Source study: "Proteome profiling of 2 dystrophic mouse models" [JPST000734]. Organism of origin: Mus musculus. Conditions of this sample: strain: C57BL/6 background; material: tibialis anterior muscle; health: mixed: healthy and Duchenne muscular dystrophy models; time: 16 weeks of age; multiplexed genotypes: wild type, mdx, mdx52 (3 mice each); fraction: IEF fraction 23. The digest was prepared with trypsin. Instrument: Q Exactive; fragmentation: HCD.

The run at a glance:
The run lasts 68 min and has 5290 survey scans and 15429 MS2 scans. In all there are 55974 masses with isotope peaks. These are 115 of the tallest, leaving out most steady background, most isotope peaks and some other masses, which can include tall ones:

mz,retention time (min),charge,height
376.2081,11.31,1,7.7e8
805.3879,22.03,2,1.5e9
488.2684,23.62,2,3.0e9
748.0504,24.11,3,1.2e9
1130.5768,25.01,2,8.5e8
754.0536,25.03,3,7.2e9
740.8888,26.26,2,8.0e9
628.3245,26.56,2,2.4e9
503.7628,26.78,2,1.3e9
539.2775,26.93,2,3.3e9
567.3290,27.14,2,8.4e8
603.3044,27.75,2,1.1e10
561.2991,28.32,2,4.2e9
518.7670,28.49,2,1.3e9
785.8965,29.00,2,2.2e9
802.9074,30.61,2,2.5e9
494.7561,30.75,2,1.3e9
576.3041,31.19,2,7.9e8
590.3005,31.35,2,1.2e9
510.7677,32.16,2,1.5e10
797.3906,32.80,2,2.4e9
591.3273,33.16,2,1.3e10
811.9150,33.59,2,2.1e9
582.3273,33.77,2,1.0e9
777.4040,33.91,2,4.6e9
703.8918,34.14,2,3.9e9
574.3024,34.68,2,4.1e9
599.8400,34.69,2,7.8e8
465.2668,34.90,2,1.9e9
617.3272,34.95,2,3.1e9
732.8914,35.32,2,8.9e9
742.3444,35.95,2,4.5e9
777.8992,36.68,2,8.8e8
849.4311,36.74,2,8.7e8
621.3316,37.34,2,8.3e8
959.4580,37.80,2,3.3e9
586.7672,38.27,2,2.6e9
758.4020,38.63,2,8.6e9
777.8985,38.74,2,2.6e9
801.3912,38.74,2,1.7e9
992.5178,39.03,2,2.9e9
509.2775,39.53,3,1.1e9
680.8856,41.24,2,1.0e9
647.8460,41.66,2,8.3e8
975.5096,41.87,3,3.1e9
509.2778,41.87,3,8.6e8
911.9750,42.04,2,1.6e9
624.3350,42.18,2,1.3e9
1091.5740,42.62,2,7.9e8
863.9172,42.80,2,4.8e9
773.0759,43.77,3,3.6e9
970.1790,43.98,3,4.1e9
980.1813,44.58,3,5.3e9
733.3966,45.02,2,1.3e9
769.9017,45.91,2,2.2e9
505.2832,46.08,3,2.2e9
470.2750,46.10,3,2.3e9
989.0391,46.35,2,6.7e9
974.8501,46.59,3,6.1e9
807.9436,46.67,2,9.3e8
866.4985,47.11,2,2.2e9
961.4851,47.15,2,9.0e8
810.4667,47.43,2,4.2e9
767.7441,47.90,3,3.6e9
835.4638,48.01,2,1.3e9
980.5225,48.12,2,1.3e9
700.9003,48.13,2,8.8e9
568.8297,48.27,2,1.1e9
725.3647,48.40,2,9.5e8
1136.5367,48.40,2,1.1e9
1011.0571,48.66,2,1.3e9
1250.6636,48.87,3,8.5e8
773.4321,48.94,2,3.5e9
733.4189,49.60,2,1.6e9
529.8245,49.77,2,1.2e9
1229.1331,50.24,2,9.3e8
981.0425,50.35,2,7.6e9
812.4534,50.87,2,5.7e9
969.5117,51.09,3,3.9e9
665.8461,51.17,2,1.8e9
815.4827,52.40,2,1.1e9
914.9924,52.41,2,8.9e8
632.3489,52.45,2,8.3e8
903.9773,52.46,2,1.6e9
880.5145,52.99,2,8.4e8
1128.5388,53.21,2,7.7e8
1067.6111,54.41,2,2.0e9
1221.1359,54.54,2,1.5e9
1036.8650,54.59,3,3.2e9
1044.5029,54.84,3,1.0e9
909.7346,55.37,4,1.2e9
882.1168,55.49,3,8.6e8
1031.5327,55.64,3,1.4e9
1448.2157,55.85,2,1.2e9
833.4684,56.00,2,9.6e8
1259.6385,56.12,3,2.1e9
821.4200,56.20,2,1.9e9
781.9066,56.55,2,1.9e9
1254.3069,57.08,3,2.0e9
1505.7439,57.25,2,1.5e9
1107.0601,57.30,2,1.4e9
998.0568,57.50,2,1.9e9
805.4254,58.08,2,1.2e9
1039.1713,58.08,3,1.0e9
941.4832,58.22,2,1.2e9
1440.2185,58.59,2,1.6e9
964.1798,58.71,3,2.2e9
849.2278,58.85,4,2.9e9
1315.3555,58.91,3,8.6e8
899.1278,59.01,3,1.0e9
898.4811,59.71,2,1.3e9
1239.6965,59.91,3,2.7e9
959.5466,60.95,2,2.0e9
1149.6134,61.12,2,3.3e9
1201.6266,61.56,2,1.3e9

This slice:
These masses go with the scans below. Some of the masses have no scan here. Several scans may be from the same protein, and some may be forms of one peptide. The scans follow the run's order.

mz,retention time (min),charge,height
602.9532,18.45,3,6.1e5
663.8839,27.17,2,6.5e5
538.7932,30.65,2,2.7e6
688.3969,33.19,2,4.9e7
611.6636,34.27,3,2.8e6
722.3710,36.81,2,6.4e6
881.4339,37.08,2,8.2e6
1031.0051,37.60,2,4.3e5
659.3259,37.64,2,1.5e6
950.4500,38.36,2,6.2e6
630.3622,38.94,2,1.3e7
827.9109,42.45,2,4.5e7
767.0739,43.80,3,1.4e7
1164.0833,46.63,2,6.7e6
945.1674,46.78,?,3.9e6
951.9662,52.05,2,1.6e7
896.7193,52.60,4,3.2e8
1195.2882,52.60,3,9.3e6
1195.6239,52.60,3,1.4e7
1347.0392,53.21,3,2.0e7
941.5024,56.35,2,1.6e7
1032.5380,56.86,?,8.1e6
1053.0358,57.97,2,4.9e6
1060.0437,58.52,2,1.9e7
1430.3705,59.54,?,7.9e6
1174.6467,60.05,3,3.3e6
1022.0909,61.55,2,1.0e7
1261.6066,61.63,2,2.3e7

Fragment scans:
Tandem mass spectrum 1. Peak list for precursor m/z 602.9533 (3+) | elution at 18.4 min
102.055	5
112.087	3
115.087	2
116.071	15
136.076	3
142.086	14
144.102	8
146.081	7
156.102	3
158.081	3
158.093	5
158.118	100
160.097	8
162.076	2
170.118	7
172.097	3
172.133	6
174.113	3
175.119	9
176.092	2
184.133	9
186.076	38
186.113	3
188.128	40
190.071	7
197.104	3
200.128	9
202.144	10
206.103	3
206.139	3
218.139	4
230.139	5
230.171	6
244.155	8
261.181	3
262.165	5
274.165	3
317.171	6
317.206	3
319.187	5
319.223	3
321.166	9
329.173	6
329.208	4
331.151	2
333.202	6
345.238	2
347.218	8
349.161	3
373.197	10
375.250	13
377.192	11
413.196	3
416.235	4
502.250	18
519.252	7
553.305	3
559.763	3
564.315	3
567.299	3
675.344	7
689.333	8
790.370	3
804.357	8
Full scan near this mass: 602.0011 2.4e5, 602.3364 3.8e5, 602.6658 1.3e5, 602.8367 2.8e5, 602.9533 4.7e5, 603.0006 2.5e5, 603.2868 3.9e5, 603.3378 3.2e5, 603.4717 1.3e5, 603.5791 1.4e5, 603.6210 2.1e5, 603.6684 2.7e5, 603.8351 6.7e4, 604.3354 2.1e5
What each peak is:
ion	m/z
y10 2+	502.25
y1	175.12
b5	689.33
b6	804.36
y7	675.34
y5	519.25
whole tag	230.17
y7-H2O 2+	329.17
y1-NH3	158.09
immonium E	102.06
b2	416.24
immonium R-NH3	112.09
y11 2+	559.76
y8	790.37
Hits:
  [TMT6plex]-GETGDDGRDGVGSE[Methyl]GR	very weak
From: Collagen alpha-3(VI) chain (Col6a3, E9PWQ3), if the peptide is right

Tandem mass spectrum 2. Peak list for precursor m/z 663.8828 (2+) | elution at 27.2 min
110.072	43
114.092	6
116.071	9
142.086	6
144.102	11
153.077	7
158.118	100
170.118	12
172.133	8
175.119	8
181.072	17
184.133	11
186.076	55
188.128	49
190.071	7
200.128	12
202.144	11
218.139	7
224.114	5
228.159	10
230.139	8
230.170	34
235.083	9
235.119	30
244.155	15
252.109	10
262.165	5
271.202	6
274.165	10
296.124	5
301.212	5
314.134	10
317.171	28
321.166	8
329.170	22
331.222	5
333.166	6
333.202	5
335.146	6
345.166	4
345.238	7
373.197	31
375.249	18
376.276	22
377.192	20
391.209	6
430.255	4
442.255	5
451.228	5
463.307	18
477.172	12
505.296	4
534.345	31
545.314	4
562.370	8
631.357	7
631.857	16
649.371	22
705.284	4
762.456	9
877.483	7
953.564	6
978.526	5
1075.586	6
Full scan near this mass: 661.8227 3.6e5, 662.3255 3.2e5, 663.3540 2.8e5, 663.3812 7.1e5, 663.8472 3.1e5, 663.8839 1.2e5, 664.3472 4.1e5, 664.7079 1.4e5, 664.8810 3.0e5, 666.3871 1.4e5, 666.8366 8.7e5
What each peak is: -
Hits: no reliable match

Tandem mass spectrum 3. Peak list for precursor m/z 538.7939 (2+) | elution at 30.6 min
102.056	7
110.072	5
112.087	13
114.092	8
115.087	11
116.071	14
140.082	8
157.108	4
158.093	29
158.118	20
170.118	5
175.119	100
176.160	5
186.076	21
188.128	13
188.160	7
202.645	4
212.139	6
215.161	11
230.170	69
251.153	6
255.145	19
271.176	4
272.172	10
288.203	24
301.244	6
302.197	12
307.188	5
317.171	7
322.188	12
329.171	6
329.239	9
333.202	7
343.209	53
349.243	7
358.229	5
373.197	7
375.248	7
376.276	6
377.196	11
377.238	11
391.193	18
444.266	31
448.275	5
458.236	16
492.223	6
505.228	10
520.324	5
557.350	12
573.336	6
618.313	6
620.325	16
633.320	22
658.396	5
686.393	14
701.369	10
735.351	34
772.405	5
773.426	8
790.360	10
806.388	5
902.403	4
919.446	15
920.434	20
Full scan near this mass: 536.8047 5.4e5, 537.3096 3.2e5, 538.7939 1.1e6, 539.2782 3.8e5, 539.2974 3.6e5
What each peak is:
ion	m/z
y1	175.12
whole tag	230.17
b2	444.27
y1-NH3	158.09
y5	633.32
y3	391.19
b4	686.39
immonium R-NH3	112.09
b3	557.35
b1	329.24
b5	773.43
immonium E	102.06
a1	301.24
a4	658.40
y1-H2O	157.11
Hits:
  [TMT6plex]-VDLESER	very strong
From: Ras-related protein Rap-2a (Rap2a, Q80ZJ1)

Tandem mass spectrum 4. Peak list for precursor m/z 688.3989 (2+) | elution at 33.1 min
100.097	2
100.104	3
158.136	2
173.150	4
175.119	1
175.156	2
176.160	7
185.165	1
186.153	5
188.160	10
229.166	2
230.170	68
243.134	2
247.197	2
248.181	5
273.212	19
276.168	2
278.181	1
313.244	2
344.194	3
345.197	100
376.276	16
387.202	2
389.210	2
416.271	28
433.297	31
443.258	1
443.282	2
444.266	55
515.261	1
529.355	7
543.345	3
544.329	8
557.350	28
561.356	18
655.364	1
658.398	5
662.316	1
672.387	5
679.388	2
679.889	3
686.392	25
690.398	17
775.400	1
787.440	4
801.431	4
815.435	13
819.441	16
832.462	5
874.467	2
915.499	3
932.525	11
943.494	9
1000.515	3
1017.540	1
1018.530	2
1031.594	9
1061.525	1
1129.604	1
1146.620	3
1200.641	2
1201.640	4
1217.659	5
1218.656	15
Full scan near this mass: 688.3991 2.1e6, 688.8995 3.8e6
What each peak is:
ion	m/z
b1	345.20
whole tag	230.17
b2	444.27
y2	433.30
a2	416.27
b3	557.35
b4	686.39
y3	561.36
y4	690.40
y5	819.44
y1	376.28
b5	815.44
y6	932.53
b6	943.49
y7	1031.59
y3-NH3	544.33
a3	529.36
a4	658.40
y4-H2O	672.39
y5-H2O	801.43
a5	787.44
y6-NH3	915.50
y3-H2O	543.35
b7	1000.52
prec-NH3 2+	679.89
prec-H2O 2+	679.39
int IE	243.13
Hits:
  [TMT6plex]-DVIEEQGK[TMT6plex]	very strong
From: Ryanodine receptor 1 (Ryr1, E9PZQ0)

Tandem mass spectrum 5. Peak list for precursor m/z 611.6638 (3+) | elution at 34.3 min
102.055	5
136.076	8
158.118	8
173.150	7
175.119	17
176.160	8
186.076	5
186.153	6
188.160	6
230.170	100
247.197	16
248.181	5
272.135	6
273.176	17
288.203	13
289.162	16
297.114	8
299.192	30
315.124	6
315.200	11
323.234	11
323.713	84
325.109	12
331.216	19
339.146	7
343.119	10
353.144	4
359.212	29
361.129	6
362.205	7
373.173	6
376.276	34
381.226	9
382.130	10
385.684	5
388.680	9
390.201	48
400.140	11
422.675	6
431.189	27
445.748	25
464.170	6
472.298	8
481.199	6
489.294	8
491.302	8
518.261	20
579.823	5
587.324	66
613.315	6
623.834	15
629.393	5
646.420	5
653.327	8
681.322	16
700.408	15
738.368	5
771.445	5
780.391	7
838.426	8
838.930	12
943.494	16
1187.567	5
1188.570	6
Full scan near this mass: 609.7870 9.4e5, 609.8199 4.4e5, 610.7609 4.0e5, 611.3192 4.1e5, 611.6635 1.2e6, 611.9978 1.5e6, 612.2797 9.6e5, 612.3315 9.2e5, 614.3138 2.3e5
What each peak is:
ion	m/z
whole tag	230.17
y3 2+	323.71
b3	587.32
y1	376.28
b1	359.21
y5 2+	445.75
a1	331.22
b7	943.49
y9 2+	623.83
b4	700.41
y3-NH3 2+	315.20
y4 2+	381.23
b2	472.30
b9 isotope	1188.57
immonium E	102.06
b9	1187.57
y3	646.42
y3-NH3	629.39
b5	771.45
Hits:
  [TMT6plex]-ELDIAGDEDNRK[TMT6plex]	very strong
From: SH3 domain-binding glutamic acid-rich protein (Sh3bgr, Q9WUZ7)

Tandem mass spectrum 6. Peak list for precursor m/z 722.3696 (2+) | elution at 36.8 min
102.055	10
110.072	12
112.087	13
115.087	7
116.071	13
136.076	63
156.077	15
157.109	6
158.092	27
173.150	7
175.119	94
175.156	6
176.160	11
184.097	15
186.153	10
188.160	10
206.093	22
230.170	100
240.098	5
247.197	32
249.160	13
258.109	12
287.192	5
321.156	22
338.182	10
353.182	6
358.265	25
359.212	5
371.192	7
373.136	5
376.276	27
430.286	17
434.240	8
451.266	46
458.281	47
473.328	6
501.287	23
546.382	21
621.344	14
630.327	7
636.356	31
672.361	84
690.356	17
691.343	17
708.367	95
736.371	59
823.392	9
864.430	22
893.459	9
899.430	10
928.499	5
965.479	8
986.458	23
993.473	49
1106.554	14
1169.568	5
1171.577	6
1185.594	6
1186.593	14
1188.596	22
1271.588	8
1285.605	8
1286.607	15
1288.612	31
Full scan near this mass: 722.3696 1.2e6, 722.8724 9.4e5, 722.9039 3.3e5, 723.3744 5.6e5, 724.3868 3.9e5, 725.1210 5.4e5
What each peak is:
ion	m/z
whole tag	230.17
y5	708.37
y1	175.12
immonium Y	136.08
b3	736.37
b5	993.47
b1	458.28
y3	451.27
y1-NH3	158.09
y7	986.46
b4	864.43
y2-NH3	321.16
y5-NH3	691.34
a1	430.29
y5-H2O	690.36
b2	621.34
b6	1106.55
immonium R-NH3	112.09
int QE	258.11
immonium E	102.06
y2	338.18
y6	823.39
a5	965.48
y3-NH3	434.24
int QEL	371.19
y1-H2O	157.11
int QEL-H2O	353.18
int DQE	373.14
int QE-H2O	240.10
Hits:
  [TMT6plex]-K[Succinyl]YDQELYR	strong
From: Ryanodine receptor 1 (Ryr1, E9PZQ0)

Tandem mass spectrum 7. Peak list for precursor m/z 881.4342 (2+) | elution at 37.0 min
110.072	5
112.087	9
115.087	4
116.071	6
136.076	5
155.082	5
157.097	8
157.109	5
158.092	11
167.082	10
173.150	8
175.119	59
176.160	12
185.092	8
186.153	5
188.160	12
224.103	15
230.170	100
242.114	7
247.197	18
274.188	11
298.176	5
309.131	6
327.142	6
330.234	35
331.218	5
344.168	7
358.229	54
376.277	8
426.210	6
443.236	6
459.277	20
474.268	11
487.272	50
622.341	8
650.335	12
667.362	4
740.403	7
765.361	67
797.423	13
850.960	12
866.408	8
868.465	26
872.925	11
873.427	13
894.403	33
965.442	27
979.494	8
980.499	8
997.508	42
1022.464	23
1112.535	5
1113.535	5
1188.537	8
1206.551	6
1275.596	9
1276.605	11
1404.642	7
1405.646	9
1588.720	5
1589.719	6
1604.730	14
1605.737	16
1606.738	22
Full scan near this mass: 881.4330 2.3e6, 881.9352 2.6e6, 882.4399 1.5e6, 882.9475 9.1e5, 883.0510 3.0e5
What each peak is:
ion	m/z
whole tag	230.17
b4	765.36
y1	175.12
b1	358.23
b2	487.27
y9	997.51
a1	330.23
b5	894.40
y8	868.47
a2	459.28
prec-NH3 2+ isotope	873.43
b3	650.34
y1-NH3	158.09
prec-NH3 2+	872.93
y11 isotope	1276.61
immonium R-NH3	112.09
y12 isotope	1405.65
y11	1275.60
a3	622.34
a5	866.41
y9-H2O isotope	980.50
y9-H2O	979.49
y12	1404.64
y10 isotope	1113.54
immonium H	110.07
y10	1112.54
immonium Y	136.08
y1-H2O	157.11
Hits:
  [TMT6plex]-QEYDESGP[Oxidation]SIVHR	weak
  [TMT6plex]-QEYDESGPSIVH[Oxidation]R	very weak
The fragments leave the site open.
From: Actin, cytoplasmic 2 (Actg1, P63260) (or a close relative), if the peptide is right

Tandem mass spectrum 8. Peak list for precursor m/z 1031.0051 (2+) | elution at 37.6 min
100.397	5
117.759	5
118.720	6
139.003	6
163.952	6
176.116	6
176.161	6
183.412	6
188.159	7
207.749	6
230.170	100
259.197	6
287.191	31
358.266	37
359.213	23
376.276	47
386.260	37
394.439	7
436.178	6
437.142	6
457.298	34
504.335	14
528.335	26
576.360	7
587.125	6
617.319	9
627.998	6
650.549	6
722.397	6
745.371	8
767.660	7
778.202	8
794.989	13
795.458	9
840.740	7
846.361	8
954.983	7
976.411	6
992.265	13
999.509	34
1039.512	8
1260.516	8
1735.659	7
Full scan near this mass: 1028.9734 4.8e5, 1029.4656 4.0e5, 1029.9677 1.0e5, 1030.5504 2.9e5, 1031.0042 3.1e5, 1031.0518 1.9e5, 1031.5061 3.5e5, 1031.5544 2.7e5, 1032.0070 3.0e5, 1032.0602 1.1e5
What each peak is:
ion	m/z
whole tag	230.17
y1	376.28
a2	358.27
b2	386.26
b3	457.30
b1	287.19
b4	528.34
y2	504.34
y4	795.46
a1	259.20
Hits:
  [TMT6plex]-GVAAM[Oxidation]TMDEDYQQK[TMT6plex]	weak
  [TMT6plex]-GVAAMTM[Oxidation]DEDYQQK[TMT6plex]	weak
The fragments leave the site open.
From: Intermembrane lipid transfer protein VPS13A (Vps13a, Q5H8C4)

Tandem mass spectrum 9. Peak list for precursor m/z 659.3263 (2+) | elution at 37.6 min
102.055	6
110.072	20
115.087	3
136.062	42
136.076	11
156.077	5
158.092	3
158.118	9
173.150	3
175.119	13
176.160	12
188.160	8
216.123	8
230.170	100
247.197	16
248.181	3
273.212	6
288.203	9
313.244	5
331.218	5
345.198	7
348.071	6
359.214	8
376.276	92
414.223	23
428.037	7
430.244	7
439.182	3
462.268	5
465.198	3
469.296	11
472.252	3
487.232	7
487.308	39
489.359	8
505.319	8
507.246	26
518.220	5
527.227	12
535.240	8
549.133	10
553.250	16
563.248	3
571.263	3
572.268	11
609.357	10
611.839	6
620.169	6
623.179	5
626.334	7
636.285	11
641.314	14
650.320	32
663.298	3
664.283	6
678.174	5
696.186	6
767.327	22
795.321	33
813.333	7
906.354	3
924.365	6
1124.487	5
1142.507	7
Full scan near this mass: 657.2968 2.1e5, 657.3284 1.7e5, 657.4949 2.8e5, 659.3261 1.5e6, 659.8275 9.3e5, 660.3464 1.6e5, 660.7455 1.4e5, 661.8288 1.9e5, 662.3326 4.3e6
What each peak is:
ion	m/z
whole tag	230.17
y1	376.28
a3	487.31
b5-H2O	795.32
prec-H2O 2+	650.32
y2	505.32
b5	813.33
y6 2+	487.23
b1	345.20
immonium E	102.06
b6-H2O	924.37
b4-H2O	664.28
Hits:
  [TMT6plex]-DGLEMEK[TMT6plex] with a calcium ion in place of two protons (+37.947 Da) (unlocalised)	strong
From: Translationally-controlled tumor protein (Tpt1, P63028)

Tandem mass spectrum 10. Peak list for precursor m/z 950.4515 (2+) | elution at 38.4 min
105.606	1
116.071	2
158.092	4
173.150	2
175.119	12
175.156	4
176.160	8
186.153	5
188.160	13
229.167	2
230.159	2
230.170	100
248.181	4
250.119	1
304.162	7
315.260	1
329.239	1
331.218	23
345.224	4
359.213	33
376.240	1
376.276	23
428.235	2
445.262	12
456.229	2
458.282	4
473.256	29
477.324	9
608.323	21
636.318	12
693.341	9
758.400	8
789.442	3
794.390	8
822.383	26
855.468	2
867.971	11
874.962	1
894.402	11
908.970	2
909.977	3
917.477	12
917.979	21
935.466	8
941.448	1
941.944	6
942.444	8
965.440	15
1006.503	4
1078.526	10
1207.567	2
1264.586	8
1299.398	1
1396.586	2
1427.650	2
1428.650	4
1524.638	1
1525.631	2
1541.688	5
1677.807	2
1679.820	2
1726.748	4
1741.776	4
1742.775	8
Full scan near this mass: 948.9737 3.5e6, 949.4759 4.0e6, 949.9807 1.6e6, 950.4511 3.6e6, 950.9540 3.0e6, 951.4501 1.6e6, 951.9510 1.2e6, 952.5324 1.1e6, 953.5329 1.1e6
What each peak is:
ion	m/z
whole tag	230.17
b1	359.21
b2	473.26
b5	822.38
a1	331.22
y1	376.28
a3	608.32
y6	965.44
a2	445.26
b3	636.32
y5	894.40
y7	1078.53
y2	477.32
b4	693.34
prec-NH3 2+ isotope	942.44
b6	935.47
a5	794.39
y9	1264.59
prec-NH3 2+	941.94
y11	1541.69
b7	1006.50
b11 isotope	1525.63
y8	1207.57
b2-NH3	456.23
y10	1427.65
prec-H2O 2+	941.45
b11	1524.64
Hits:
  [TMT6plex]-ENYGELAD[Dehydrated]C[Carbamidomethyl]C[Carbamidomethyl]TK[TMT6plex]	strong
From: Albumin (Alb, P07724)

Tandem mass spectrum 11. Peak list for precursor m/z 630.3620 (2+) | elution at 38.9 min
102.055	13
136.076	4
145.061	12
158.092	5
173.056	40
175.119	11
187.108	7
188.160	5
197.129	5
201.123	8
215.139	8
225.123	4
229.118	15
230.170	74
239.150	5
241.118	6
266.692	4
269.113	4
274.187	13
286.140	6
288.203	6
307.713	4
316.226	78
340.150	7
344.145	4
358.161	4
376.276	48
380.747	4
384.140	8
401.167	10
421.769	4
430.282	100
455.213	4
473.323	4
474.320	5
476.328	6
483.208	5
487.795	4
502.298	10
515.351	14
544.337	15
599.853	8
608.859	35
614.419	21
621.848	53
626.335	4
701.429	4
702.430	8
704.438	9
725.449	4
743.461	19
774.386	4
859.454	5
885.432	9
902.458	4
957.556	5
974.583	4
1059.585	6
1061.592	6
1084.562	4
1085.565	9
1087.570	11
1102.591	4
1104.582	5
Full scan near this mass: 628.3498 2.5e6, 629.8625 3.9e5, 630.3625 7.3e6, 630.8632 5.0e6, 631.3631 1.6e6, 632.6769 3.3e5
What each peak is: -
Hits: none found

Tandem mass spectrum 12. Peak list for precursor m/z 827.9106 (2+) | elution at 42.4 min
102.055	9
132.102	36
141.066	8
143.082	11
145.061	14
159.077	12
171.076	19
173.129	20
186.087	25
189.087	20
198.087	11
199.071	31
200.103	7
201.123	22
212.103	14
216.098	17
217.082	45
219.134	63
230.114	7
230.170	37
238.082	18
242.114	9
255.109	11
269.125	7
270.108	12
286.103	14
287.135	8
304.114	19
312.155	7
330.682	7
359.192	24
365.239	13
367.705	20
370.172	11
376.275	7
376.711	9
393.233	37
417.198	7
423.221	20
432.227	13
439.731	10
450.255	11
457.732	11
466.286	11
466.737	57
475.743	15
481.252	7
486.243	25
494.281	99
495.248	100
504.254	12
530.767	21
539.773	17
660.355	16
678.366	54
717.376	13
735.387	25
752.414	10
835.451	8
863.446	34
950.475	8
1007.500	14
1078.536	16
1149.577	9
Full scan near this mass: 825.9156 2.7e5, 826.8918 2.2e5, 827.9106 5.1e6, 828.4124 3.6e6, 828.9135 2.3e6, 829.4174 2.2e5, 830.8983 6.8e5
What each peak is:
ion	m/z
b2	494.28
y2	219.13
b4	678.37
whole tag	230.17
b1	393.23
y1	132.10
b6	863.45
b5	735.39
y2-H2O	201.12
int SES	304.11
int SGA	216.10
b9	1078.54
b4-H2O	660.36
int AAS-H2O	212.10
b8	1007.50
int SES-H2O	286.10
a1	365.24
b5-H2O	717.38
a2	466.29
int PSGQ	370.17
int SGA-H2O	198.09
immonium E	102.06
int PSG	242.11
b10	1149.58
b7	950.48
int SGAA	287.14
a6	835.45
int AAS	230.11
y4-H2O	417.20
int GAA	200.10
Hits:
  [TMT6plex]-YTPSGQSGAAASESL	very strong
From: Fructose-bisphosphate aldolase A (Aldoa, P05064)

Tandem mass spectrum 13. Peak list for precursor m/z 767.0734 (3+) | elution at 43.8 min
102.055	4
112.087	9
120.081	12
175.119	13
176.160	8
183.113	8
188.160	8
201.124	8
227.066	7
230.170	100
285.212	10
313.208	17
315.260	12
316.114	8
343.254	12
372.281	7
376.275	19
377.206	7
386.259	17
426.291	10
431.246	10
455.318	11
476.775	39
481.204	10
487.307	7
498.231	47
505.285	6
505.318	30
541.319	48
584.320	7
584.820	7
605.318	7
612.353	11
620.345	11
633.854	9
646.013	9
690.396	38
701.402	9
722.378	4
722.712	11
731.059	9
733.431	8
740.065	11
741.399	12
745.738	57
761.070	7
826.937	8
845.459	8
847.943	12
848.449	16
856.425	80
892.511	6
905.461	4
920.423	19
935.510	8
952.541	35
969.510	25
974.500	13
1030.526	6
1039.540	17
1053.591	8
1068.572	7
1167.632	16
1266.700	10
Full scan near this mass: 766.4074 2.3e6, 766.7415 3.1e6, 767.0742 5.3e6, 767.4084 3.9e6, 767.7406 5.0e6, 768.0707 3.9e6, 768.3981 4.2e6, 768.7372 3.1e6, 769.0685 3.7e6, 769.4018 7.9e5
What each peak is:
ion	m/z
whole tag	230.17
b6-CH4SO	856.43
prec-CH4SO 3+	745.74
b3-CH4SO	541.32
y4	498.23
y6 2+	476.78
y10 2+	690.40
y6	952.54
b7-CH4SO	969.51
b6	920.42
y8	1167.63
y13 2+ isotope	848.45
y1	175.12
y13 2+	847.94
b5-CH4SO	741.40
b4-CH4SO	612.35
y9	1266.70
y4-NH3	481.20
b2-CH4SO	426.29
immonium R-NH3	112.09
y9 2+	633.85
int DAE	316.11
y7	1053.59
y6-NH3	935.51
b3	605.32
y8 2+ isotope	584.82
b1	377.21
b8-CH4SO	1068.57
y8 2+	584.32
prec-H2O 3+	761.07
immonium E	102.06
y14 2+	905.46
Hits:
  [TMT6plex]-M[Oxidation]LDAEDIVNTPK[TMT6plex]PD[Dehydrated]ER	moderate
  [TMT6plex]-M[Oxidation]LDAEDIVNTPK[TMT6plex]PDE[Dehydrated]R	very weak
The fragments leave the site open.
From: Alpha-actinin-2 (Actn2, Q9JI91)

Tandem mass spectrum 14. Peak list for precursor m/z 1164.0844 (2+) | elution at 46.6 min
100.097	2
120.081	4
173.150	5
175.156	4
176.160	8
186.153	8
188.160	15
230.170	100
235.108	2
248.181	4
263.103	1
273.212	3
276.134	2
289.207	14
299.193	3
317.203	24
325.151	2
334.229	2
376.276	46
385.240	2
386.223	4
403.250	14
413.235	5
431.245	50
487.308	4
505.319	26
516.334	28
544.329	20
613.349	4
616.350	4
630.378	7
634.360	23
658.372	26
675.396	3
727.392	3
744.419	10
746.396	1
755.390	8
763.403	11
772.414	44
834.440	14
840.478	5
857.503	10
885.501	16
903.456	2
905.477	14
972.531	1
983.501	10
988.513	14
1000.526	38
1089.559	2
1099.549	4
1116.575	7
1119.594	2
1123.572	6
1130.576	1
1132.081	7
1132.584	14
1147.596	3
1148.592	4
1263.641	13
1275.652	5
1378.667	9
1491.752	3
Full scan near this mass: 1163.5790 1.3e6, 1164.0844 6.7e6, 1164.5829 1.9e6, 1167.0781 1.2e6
What each peak is:
ion	m/z
whole tag	230.17
b2	431.25
y1	376.28
b5	772.41
b7	1000.53
a3	516.33
y2	505.32
b4	658.37
b1	317.20
y3	634.36
b3	544.33
b6	885.50
y6	905.48
prec-CH4SO 2+ isotope	1132.58
y7-CH4SO	988.51
a1	289.21
a2	403.25
y5	834.44
y9-CH4SO	1263.64
y4	763.40
b7-NH3	983.50
a5	744.42
a6	857.50
y10-CH4SO	1378.67
b5-NH3	755.39
y8-CH4SO	1116.58
prec-CH4SO 2+	1132.08
a4	630.38
b9	1275.65
b2-H2O	413.24
y3-H2O	616.35
y2-H2O	487.31
immonium F	120.08
b8 isotope	1148.59
b8	1147.60
y11-CH4SO	1491.75
a8	1119.59
int DF-CO	235.11
int FQ	276.13
b8-NH3	1130.58
int DF	263.10
a7	972.53
Hits:
  [TMT6plex]-SNLNNIDFQM[Oxidation]AAEEEK[TMT6plex]	very strong
From: Adenylosuccinate lyase (Adsl, P54822)

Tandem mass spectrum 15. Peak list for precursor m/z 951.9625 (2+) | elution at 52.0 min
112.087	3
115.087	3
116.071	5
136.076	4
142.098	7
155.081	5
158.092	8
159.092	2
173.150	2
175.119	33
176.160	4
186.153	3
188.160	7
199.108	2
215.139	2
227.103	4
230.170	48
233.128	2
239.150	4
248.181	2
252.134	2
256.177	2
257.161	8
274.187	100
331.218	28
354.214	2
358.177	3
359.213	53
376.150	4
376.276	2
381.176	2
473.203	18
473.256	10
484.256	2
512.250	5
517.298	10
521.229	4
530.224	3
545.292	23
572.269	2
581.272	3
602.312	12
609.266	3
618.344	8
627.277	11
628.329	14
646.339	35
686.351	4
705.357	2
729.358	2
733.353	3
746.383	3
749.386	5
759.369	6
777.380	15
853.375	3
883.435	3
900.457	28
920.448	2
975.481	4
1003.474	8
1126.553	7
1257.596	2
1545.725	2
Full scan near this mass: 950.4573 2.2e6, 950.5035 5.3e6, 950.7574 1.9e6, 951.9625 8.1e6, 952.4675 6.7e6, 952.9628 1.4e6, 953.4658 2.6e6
What each peak is:
ion	m/z
y2	274.19
b1	359.21
whole tag	230.17
b3	646.34
y1	175.12
y8	900.46
a1	331.22
b2	545.29
int PPYD	473.20
b4	777.38
b3-H2O	628.33
int PGPPYD	627.28
a2	517.30
a3	618.34
y1-NH3	158.09
y2-NH3	257.16
b6	1003.47
y10	1126.55
b4-H2O	759.37
a4	749.39
int PGPPY	512.25
int PG	155.08
int PYD	376.15
a6	975.48
immonium Y	136.08
int PE	227.10
immonium R-NH3	112.09
y6	746.38
y8-NH3	883.44
int PPY	358.18
y6-NH3	729.36
int PE-CO	199.11
y11	1257.60
immonium W	159.09
int PEPG	381.18
int PGP	252.13
y2-H2O	256.18
int PPYDV	572.27
Hits:
  [TMT6plex]-EWTMPEPGPPYDVR	strong
From: Myomesin-3 (Myom3, A2ABU4)

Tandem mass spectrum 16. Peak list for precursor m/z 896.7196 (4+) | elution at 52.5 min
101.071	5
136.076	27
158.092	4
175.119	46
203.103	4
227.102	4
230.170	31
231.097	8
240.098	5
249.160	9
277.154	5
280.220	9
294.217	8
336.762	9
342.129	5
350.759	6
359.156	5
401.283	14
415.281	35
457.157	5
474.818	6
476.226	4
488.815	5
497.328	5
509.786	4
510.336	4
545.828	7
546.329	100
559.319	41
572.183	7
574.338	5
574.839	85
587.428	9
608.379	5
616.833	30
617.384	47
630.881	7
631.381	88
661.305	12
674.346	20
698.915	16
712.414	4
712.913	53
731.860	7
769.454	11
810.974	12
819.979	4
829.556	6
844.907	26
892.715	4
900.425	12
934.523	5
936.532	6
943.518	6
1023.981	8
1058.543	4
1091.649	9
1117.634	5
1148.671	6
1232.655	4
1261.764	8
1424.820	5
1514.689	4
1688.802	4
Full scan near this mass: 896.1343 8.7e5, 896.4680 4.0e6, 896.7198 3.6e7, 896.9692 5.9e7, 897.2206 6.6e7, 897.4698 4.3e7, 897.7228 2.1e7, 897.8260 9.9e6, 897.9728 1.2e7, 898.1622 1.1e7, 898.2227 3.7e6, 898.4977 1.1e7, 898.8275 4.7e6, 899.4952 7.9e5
What each peak is:
ion	m/z
b5 2+	546.33
b7 2+	631.38
b6 2+	574.84
b8 2+	712.91
y1	175.12
y7 2+	559.32
b3 2+	415.28
whole tag	230.17
y8 2+	616.83
immonium Y	136.08
y12 2+	844.91
y9 2+	674.35
y5	661.31
y13-NH3 2+	900.43
b10-H2O 2+	810.97
b9 2+	769.45
int LY-CO	249.16
b5	1091.65
b1	587.43
b1 2+	294.22
y15 2+	1023.98
b7	1261.76
int TE	231.10
y10 2+	731.86
int PEDDD	572.18
b2 2+	350.76
b6	1148.67
b3	829.56
b4 2+	488.82
y7	1117.63
int TEQ	359.16
int LY	277.15
b8	1424.82
immonium Q	101.07
int PED	342.13
int PEDD	457.16
y1-NH3	158.09
int TE-CO	203.10
int PE	227.10
y12	1688.80
y8	1232.66
y3	476.23
y6 2+	509.79
b10 2+	819.98
Hits:
  [TMT6plex]-K[TMT6plex]LEFDGLYITEQPEDDDVK[TMT6plex]GQWDR	very strong
From: Ryanodine receptor 1 (Ryr1, E9PZQ0)

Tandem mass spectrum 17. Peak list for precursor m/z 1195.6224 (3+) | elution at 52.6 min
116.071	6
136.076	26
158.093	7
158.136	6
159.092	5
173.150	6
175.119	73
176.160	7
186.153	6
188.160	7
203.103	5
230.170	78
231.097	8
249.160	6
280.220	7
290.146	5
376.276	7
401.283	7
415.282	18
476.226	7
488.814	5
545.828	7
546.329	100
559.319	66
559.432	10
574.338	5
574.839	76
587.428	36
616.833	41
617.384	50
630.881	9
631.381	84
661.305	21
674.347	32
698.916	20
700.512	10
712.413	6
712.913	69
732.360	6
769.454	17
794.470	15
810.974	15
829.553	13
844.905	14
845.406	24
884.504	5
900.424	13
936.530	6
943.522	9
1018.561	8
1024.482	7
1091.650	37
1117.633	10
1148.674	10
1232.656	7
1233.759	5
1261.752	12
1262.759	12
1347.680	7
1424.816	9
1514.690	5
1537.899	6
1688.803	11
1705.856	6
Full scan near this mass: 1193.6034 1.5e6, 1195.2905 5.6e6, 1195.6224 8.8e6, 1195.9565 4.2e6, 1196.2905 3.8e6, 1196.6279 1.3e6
What each peak is:
ion	m/z
b5 2+	546.33
b7 2+	631.38
whole tag	230.17
b6 2+	574.84
y1	175.12
b8 2+	712.91
y7 2+	559.32
y8 2+	616.83
b5	1091.65
b1	587.43
y9 2+	674.35
immonium Y	136.08
y12 2+ isotope	845.41
y5	661.31
b3 2+	415.28
b9 2+	769.45
b10-H2O 2+	810.97
y12 2+	844.91
y13-NH3 2+	900.42
b3	829.55
b7 isotope	1262.76
b7	1261.75
y12	1688.80
y7	1117.63
a1	559.43
b2	700.51
b6	1148.67
b8	1424.82
y6	1018.56
int TE	231.10
y3	476.23
y1-NH3	158.09
y8	1232.66
y9	1347.68
b9	1537.90
b4 2+	488.81
a7	1233.76
immonium W	159.09
y2	290.15
int TE-CO	203.10
b11 2+	884.50
Hits:
  [TMT6plex]-K[TMT6plex]LEFDGLYITEQPEDDDVK[TMT6plex]GQWDR isolated at M+1	moderate
  [TMT6plex]-K[TMT6plex]LEFDGLYITEQ[Deamidated]PEDDDVK[TMT6plex]GQWDR	very weak
Deamidation and a 13C precursor both add about 1 Da.
From: Ryanodine receptor 1 (Ryr1, E9PZQ0)

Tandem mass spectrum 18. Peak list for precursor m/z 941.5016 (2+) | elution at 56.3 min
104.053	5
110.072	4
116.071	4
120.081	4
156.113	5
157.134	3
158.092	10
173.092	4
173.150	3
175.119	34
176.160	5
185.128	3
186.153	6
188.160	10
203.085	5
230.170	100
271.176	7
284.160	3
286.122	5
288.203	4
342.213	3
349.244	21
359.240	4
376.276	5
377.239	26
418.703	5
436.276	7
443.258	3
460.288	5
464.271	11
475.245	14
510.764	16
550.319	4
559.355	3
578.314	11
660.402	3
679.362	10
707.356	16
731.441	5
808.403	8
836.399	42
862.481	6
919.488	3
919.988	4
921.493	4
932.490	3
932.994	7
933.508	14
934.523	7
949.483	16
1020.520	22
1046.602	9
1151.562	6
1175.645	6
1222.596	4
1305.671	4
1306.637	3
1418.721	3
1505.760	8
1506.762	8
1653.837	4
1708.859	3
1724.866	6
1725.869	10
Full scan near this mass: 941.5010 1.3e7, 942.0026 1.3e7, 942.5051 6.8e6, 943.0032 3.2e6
What each peak is:
ion	m/z
whole tag	230.17
b5	836.40
y1	175.12
b1	377.24
b7	1020.52
a1	349.24
b4	707.36
b6	949.48
b2	464.27
b3	578.31
a4	679.36
y1-NH3	158.09
y10	1046.60
y14 isotope	1506.76
y14	1505.76
a5	808.40
prec-NH3 2+	932.99
a2	436.28
y2-NH3	271.18
y8	862.48
b8	1151.56
y11	1175.65
y7	731.44
y4	460.29
immonium M	104.05
int AM	203.09
a3	550.32
y3	359.24
int AT	173.09
y2	288.20
immonium F	120.08
a6	921.49
b9	1222.60
prec-H2O 2+	932.49
y5	559.36
int IA-CO	157.13
y13	1418.72
y4-NH3	443.26
y6	660.40
y3-NH3	342.21
int IA	185.13
Hits:
  [TMT6plex]-FSNEEIAMATVTALR	very strong
From: Fructose-bisphosphate aldolase A (Aldoa, P05064)

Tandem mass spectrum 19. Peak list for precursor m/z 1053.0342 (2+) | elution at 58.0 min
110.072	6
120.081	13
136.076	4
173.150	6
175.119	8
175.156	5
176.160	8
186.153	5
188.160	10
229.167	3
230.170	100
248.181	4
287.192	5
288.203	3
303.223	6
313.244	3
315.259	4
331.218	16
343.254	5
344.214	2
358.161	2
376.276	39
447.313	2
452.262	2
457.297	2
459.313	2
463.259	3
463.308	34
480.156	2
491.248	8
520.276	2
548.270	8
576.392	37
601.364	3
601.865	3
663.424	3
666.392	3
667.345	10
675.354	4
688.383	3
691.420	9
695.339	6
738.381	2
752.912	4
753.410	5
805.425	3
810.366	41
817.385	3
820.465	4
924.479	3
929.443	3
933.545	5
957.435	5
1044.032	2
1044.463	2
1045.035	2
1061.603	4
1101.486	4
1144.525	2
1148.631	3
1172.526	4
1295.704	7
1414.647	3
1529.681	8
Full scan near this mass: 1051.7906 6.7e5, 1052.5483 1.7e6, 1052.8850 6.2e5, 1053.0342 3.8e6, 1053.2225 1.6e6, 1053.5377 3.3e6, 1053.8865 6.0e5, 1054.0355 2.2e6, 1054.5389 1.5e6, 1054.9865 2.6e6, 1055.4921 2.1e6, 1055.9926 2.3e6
What each peak is:
ion	m/z
whole tag	230.17
b5	810.37
y1	376.28
y3	576.39
y2	463.31
b1	331.22
immonium F	120.08
a4	667.35
y4	691.42
b3	548.27
b2	491.25
b12	1529.68
y10	1295.70
a1	303.22
b4	695.34
b6	957.44
y6	933.55
b8	1101.49
b9	1172.53
y8	1061.60
y5	820.47
y9	1148.63
a6	929.44
b11	1414.65
int LED	358.16
b7	1044.46
int C[Carbamidomethyl]GFD	480.16
a3	520.28
a9	1144.53
prec-H2O 2+	1044.03
Hits:
  [TMT6plex]-TC[Carbamidomethyl]GFDFSGALEDISK[TMT6plex]	very strong
From: Aspartate aminotransferase, mitochondrial (Got2, P05202)

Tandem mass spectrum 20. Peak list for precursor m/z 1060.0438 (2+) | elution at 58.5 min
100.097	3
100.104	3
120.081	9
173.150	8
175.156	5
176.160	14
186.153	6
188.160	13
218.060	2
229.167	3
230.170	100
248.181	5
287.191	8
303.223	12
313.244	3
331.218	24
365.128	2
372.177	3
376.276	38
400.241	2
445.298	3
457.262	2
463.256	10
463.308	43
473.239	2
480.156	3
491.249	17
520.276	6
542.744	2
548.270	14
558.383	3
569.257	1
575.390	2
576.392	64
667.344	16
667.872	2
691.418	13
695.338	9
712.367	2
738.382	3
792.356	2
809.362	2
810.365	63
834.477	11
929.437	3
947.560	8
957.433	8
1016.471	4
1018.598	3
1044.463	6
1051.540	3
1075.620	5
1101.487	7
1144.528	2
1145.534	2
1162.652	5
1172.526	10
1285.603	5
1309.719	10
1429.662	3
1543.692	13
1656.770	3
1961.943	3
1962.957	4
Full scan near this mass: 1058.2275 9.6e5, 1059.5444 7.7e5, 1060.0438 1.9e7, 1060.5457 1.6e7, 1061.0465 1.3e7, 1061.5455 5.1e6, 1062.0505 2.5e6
Compared with scan 19, this peptide measures about 14.02 Da heavier. The peaks in common include scan 19's b6, b7, b8, b9, y1, y2, y3 and y4. Shifted by that mass: that scan's b12 to 1543.69, y5 to 834.48, y6 to 947.56, y8 to 1075.62, y9 to 1162.65.
What each peak is:
ion	m/z
whole tag	230.17
y3	576.39
b5	810.37
y2	463.31
y1	376.28
b1	331.22
b2	491.25
a4	667.34
b3	548.27
b12	1543.69
y4	691.42
a1	303.22
y5	834.48
a2	463.26
y10	1309.72
b9	1172.53
immonium F	120.08
b4	695.34
y6	947.56
b6	957.43
b8	1101.49
a3	520.28
b7	1044.46
y9	1162.65
b10	1285.60
y8	1075.62
a7	1016.47
a6	929.44
y2-H2O	445.30
int LE[Methyl]D	372.18
int C[Carbamidomethyl]GFD	480.16
y7	1018.60
y3-H2O	558.38
b13	1656.77
a9 isotope	1145.53
b5-H2O	792.36
int C[Carbamidomethyl]GF	365.13
b2-H2O	473.24
a9	1144.53
int C[Carbamidomethyl]G	218.06
Hits:
  [TMT6plex]-TC[Carbamidomethyl]GFDFSGALE[Methyl]DISK[TMT6plex]	strong
From: Aspartate aminotransferase, mitochondrial (Got2, P05202)

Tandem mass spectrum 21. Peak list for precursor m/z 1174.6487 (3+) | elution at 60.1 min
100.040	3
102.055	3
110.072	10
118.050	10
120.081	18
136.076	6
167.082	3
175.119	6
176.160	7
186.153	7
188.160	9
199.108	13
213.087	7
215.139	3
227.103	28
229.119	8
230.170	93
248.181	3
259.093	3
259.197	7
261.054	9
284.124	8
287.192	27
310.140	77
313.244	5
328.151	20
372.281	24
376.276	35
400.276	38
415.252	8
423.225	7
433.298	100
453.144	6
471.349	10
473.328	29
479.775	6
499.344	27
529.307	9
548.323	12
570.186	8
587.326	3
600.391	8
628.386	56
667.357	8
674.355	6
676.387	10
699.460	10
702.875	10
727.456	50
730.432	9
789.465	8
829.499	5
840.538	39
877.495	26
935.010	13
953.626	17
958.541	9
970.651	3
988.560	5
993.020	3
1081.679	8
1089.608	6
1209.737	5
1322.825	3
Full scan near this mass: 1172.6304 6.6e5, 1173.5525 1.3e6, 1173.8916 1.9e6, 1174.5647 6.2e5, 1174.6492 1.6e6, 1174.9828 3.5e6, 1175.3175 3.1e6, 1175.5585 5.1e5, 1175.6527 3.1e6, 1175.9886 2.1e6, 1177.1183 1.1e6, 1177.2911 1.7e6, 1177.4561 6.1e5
What each peak is:
ion	m/z
y2	433.30
whole tag	230.17
b4	628.39
b5	727.46
b6	840.54
b2	400.28
y1	376.28
b1	287.19
b3	499.34
y12 2+	877.50
a2	372.28
b7	953.63
y13 2+	935.01
y3	548.32
y4	676.39
a5	699.46
a3	471.35
y5	789.47
a4	600.39
b8	1081.68
int VE	229.12
a1	259.20
y8	1089.61
immonium Y	136.08
b9	1209.74
y7	988.56
immonium E	102.06
b10	1322.83
Hits:
  [TMT6plex]-GLVEVIIQQLSEDDK[TMT6plex]GSYTAQLQDGK[TMT6plex]	very strong
From: Myomesin-3 (Myom3, A2ABU4)

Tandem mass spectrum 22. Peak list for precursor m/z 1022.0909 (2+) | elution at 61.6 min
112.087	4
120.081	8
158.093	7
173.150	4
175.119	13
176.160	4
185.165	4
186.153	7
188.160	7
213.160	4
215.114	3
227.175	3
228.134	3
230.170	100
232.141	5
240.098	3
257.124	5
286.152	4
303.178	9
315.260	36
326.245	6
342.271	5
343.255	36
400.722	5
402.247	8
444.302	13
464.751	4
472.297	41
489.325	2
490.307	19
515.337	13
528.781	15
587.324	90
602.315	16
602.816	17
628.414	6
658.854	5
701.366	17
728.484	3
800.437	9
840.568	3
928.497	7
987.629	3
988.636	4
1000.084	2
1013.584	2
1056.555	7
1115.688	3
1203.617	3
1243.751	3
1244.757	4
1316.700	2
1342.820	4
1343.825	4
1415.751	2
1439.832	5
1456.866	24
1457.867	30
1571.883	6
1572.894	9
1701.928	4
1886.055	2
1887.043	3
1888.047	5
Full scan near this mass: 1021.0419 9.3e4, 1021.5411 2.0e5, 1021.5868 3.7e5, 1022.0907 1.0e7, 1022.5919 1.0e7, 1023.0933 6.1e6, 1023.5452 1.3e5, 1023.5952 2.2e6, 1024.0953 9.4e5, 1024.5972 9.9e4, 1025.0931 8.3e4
What each peak is:
ion	m/z
whole tag	230.17
b3	587.32
b2	472.30
b1	343.26
a1	315.26
y13 isotope	1457.87
y13	1456.87
b4	701.37
a2	444.30
y1	175.12
y14 isotope	1572.89
b5	800.44
y3	303.18
immonium F	120.08
y4	402.25
y1-NH3	158.09
b7	1056.56
b6	928.50
y6	628.41
y14	1571.88
int LVL	326.25
int QQ	257.12
y2	232.14
y13-NH3	1439.83
y12 isotope	1343.83
y12	1342.82
y3-NH3	286.15
immonium R-NH3	112.09
y11 isotope	1244.76
int LV-CO	185.17
int LV	213.16
b8	1203.62
y2-NH3	215.11
y8	840.57
int VQ	228.13
y11	1243.75
int LL	227.18
y9	987.63
y10	1115.69
b9	1316.70
prec-NH3 2+	1013.58
Hits:
  [TMT6plex]-IEDNVQQFLVLLVAGR	very strong
From: Collagen alpha-3(VI) chain (Col6a3, E9PWQ3)

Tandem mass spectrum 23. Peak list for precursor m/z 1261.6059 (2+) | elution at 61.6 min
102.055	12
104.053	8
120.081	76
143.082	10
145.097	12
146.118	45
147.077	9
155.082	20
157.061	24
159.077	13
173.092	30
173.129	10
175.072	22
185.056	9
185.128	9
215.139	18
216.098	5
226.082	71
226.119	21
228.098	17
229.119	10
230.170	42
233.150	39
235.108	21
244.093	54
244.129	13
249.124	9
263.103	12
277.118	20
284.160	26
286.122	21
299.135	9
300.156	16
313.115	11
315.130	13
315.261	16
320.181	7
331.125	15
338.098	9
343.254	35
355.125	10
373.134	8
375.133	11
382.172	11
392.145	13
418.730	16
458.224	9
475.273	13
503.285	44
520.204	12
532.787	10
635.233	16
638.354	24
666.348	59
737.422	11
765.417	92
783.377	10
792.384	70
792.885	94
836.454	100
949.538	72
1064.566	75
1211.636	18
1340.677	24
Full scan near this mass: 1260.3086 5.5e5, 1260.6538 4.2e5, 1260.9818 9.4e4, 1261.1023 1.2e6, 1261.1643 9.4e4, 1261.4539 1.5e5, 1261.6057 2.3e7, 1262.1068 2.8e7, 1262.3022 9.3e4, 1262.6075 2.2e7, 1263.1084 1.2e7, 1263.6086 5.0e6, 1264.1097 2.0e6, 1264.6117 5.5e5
What each peak is:
ion	m/z
b5	836.45
b4	765.42
immonium F	120.08
b7	1064.57
b6	949.54
b3	666.35
b2	503.29
whole tag	230.17
b1	343.25
a3	638.35
b9	1340.68
int ATA-H2O	226.12
b8	1211.64
a1	315.26
int ALD	300.16
int DFE	392.15
int ATA	244.13
int DFEQ	520.20
immonium E	102.06
a4	737.42
immonium M	104.05
Hits:
  [TMT6plex]-LC[Carbamidomethyl]YVALDFEQEMATAASSSSL	strong
From: Actin, cytoplasmic 2 (Actg1, P63260) (or a close relative)

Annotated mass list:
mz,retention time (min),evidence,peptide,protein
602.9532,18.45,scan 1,[TMT6plex]-GETGDDGRDGVGSE[Methyl]GR (only a guess),"Col6a3, if the peptide is right"
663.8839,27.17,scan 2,no label,-
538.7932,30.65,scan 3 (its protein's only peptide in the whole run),[TMT6plex]-VDLESER,Rap2a (rests on one peptide)
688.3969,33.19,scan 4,[TMT6plex]-DVIEEQGK[TMT6plex],Ryr1
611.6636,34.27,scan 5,[TMT6plex]-ELDIAGDEDNRK[TMT6plex],Sh3bgr
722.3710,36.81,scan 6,[TMT6plex]-K[Succinyl]YDQELYR,Ryr1
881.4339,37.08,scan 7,[TMT6plex]-QEYDESGP[Oxidation]SIVHR (only a guess),"Actg1 (or a close relative), if the peptide is right"
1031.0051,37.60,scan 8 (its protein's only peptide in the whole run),[TMT6plex]-GVAAM[Oxidation]TMDEDYQQK[TMT6plex] (site uncertain),Vps13a (rests on one peptide)
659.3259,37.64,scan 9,"[TMT6plex]-DGLEMEK[TMT6plex] and a calcium ion in place of two protons (+37.947 Da), position not fixed by the fragments",Tpt1
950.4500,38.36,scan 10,[TMT6plex]-ENYGELAD[Dehydrated]C[Carbamidomethyl]C[Carbamidomethyl]TK[TMT6plex],Alb
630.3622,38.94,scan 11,no label,-
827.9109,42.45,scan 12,[TMT6plex]-YTPSGQSGAAASESL,Aldoa
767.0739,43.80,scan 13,[TMT6plex]-M[Oxidation]LDAEDIVNTPK[TMT6plex]PD[Dehydrated]ER (site uncertain),Actn2
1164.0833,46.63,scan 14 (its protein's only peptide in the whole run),[TMT6plex]-SNLNNIDFQM[Oxidation]AAEEEK[TMT6plex],Adsl (rests on one peptide)
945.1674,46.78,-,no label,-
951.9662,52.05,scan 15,[TMT6plex]-EWTMPEPGPPYDVR,Myom3
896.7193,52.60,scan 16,[TMT6plex]-K[TMT6plex]LEFDGLYITEQPEDDDVK[TMT6plex]GQWDR,Ryr1
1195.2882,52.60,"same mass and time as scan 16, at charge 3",[TMT6plex]-K[TMT6plex]LEFDGLYITEQPEDDDVK[TMT6plex]GQWDR,Ryr1
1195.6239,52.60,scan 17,[TMT6plex]-K[TMT6plex]LEFDGLYITEQPEDDDVK[TMT6plex]GQWDR isolated at M+1 (uncertain),Ryr1
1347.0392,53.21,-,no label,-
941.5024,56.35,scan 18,[TMT6plex]-FSNEEIAMATVTALR,Aldoa
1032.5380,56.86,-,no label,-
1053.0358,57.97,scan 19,[TMT6plex]-TC[Carbamidomethyl]GFDFSGALEDISK[TMT6plex],Got2
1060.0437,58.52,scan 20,[TMT6plex]-TC[Carbamidomethyl]GFDFSGALE[Methyl]DISK[TMT6plex],Got2
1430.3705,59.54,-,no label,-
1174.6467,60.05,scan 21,[TMT6plex]-GLVEVIIQQLSEDDK[TMT6plex]GSYTAQLQDGK[TMT6plex],Myom3
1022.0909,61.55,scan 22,[TMT6plex]-IEDNVQQFLVLLVAGR,Col6a3
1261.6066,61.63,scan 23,[TMT6plex]-LC[Carbamidomethyl]YVALDFEQEMATAASSSSL,Actg1 (or a close relative)

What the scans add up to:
- Scans 4, 6, 16 and 17: 3 peptides of Ryanodine receptor 1 (Ryr1, E9PZQ0). These scans cover residues 2691-2698, 3944-3951 and 4678-4701 of its 5035 residues.
- Scans 12 and 18: 2 peptides of Fructose-bisphosphate aldolase A (Aldoa, P05064). These scans cover residues 244-258 and 343-357 of its 364 residues.
- Scans 15 and 21: 2 peptides of Myomesin-3 (Myom3, A2ABU4). These scans cover residues 798-811 and 1063-1088 of its 1439 residues.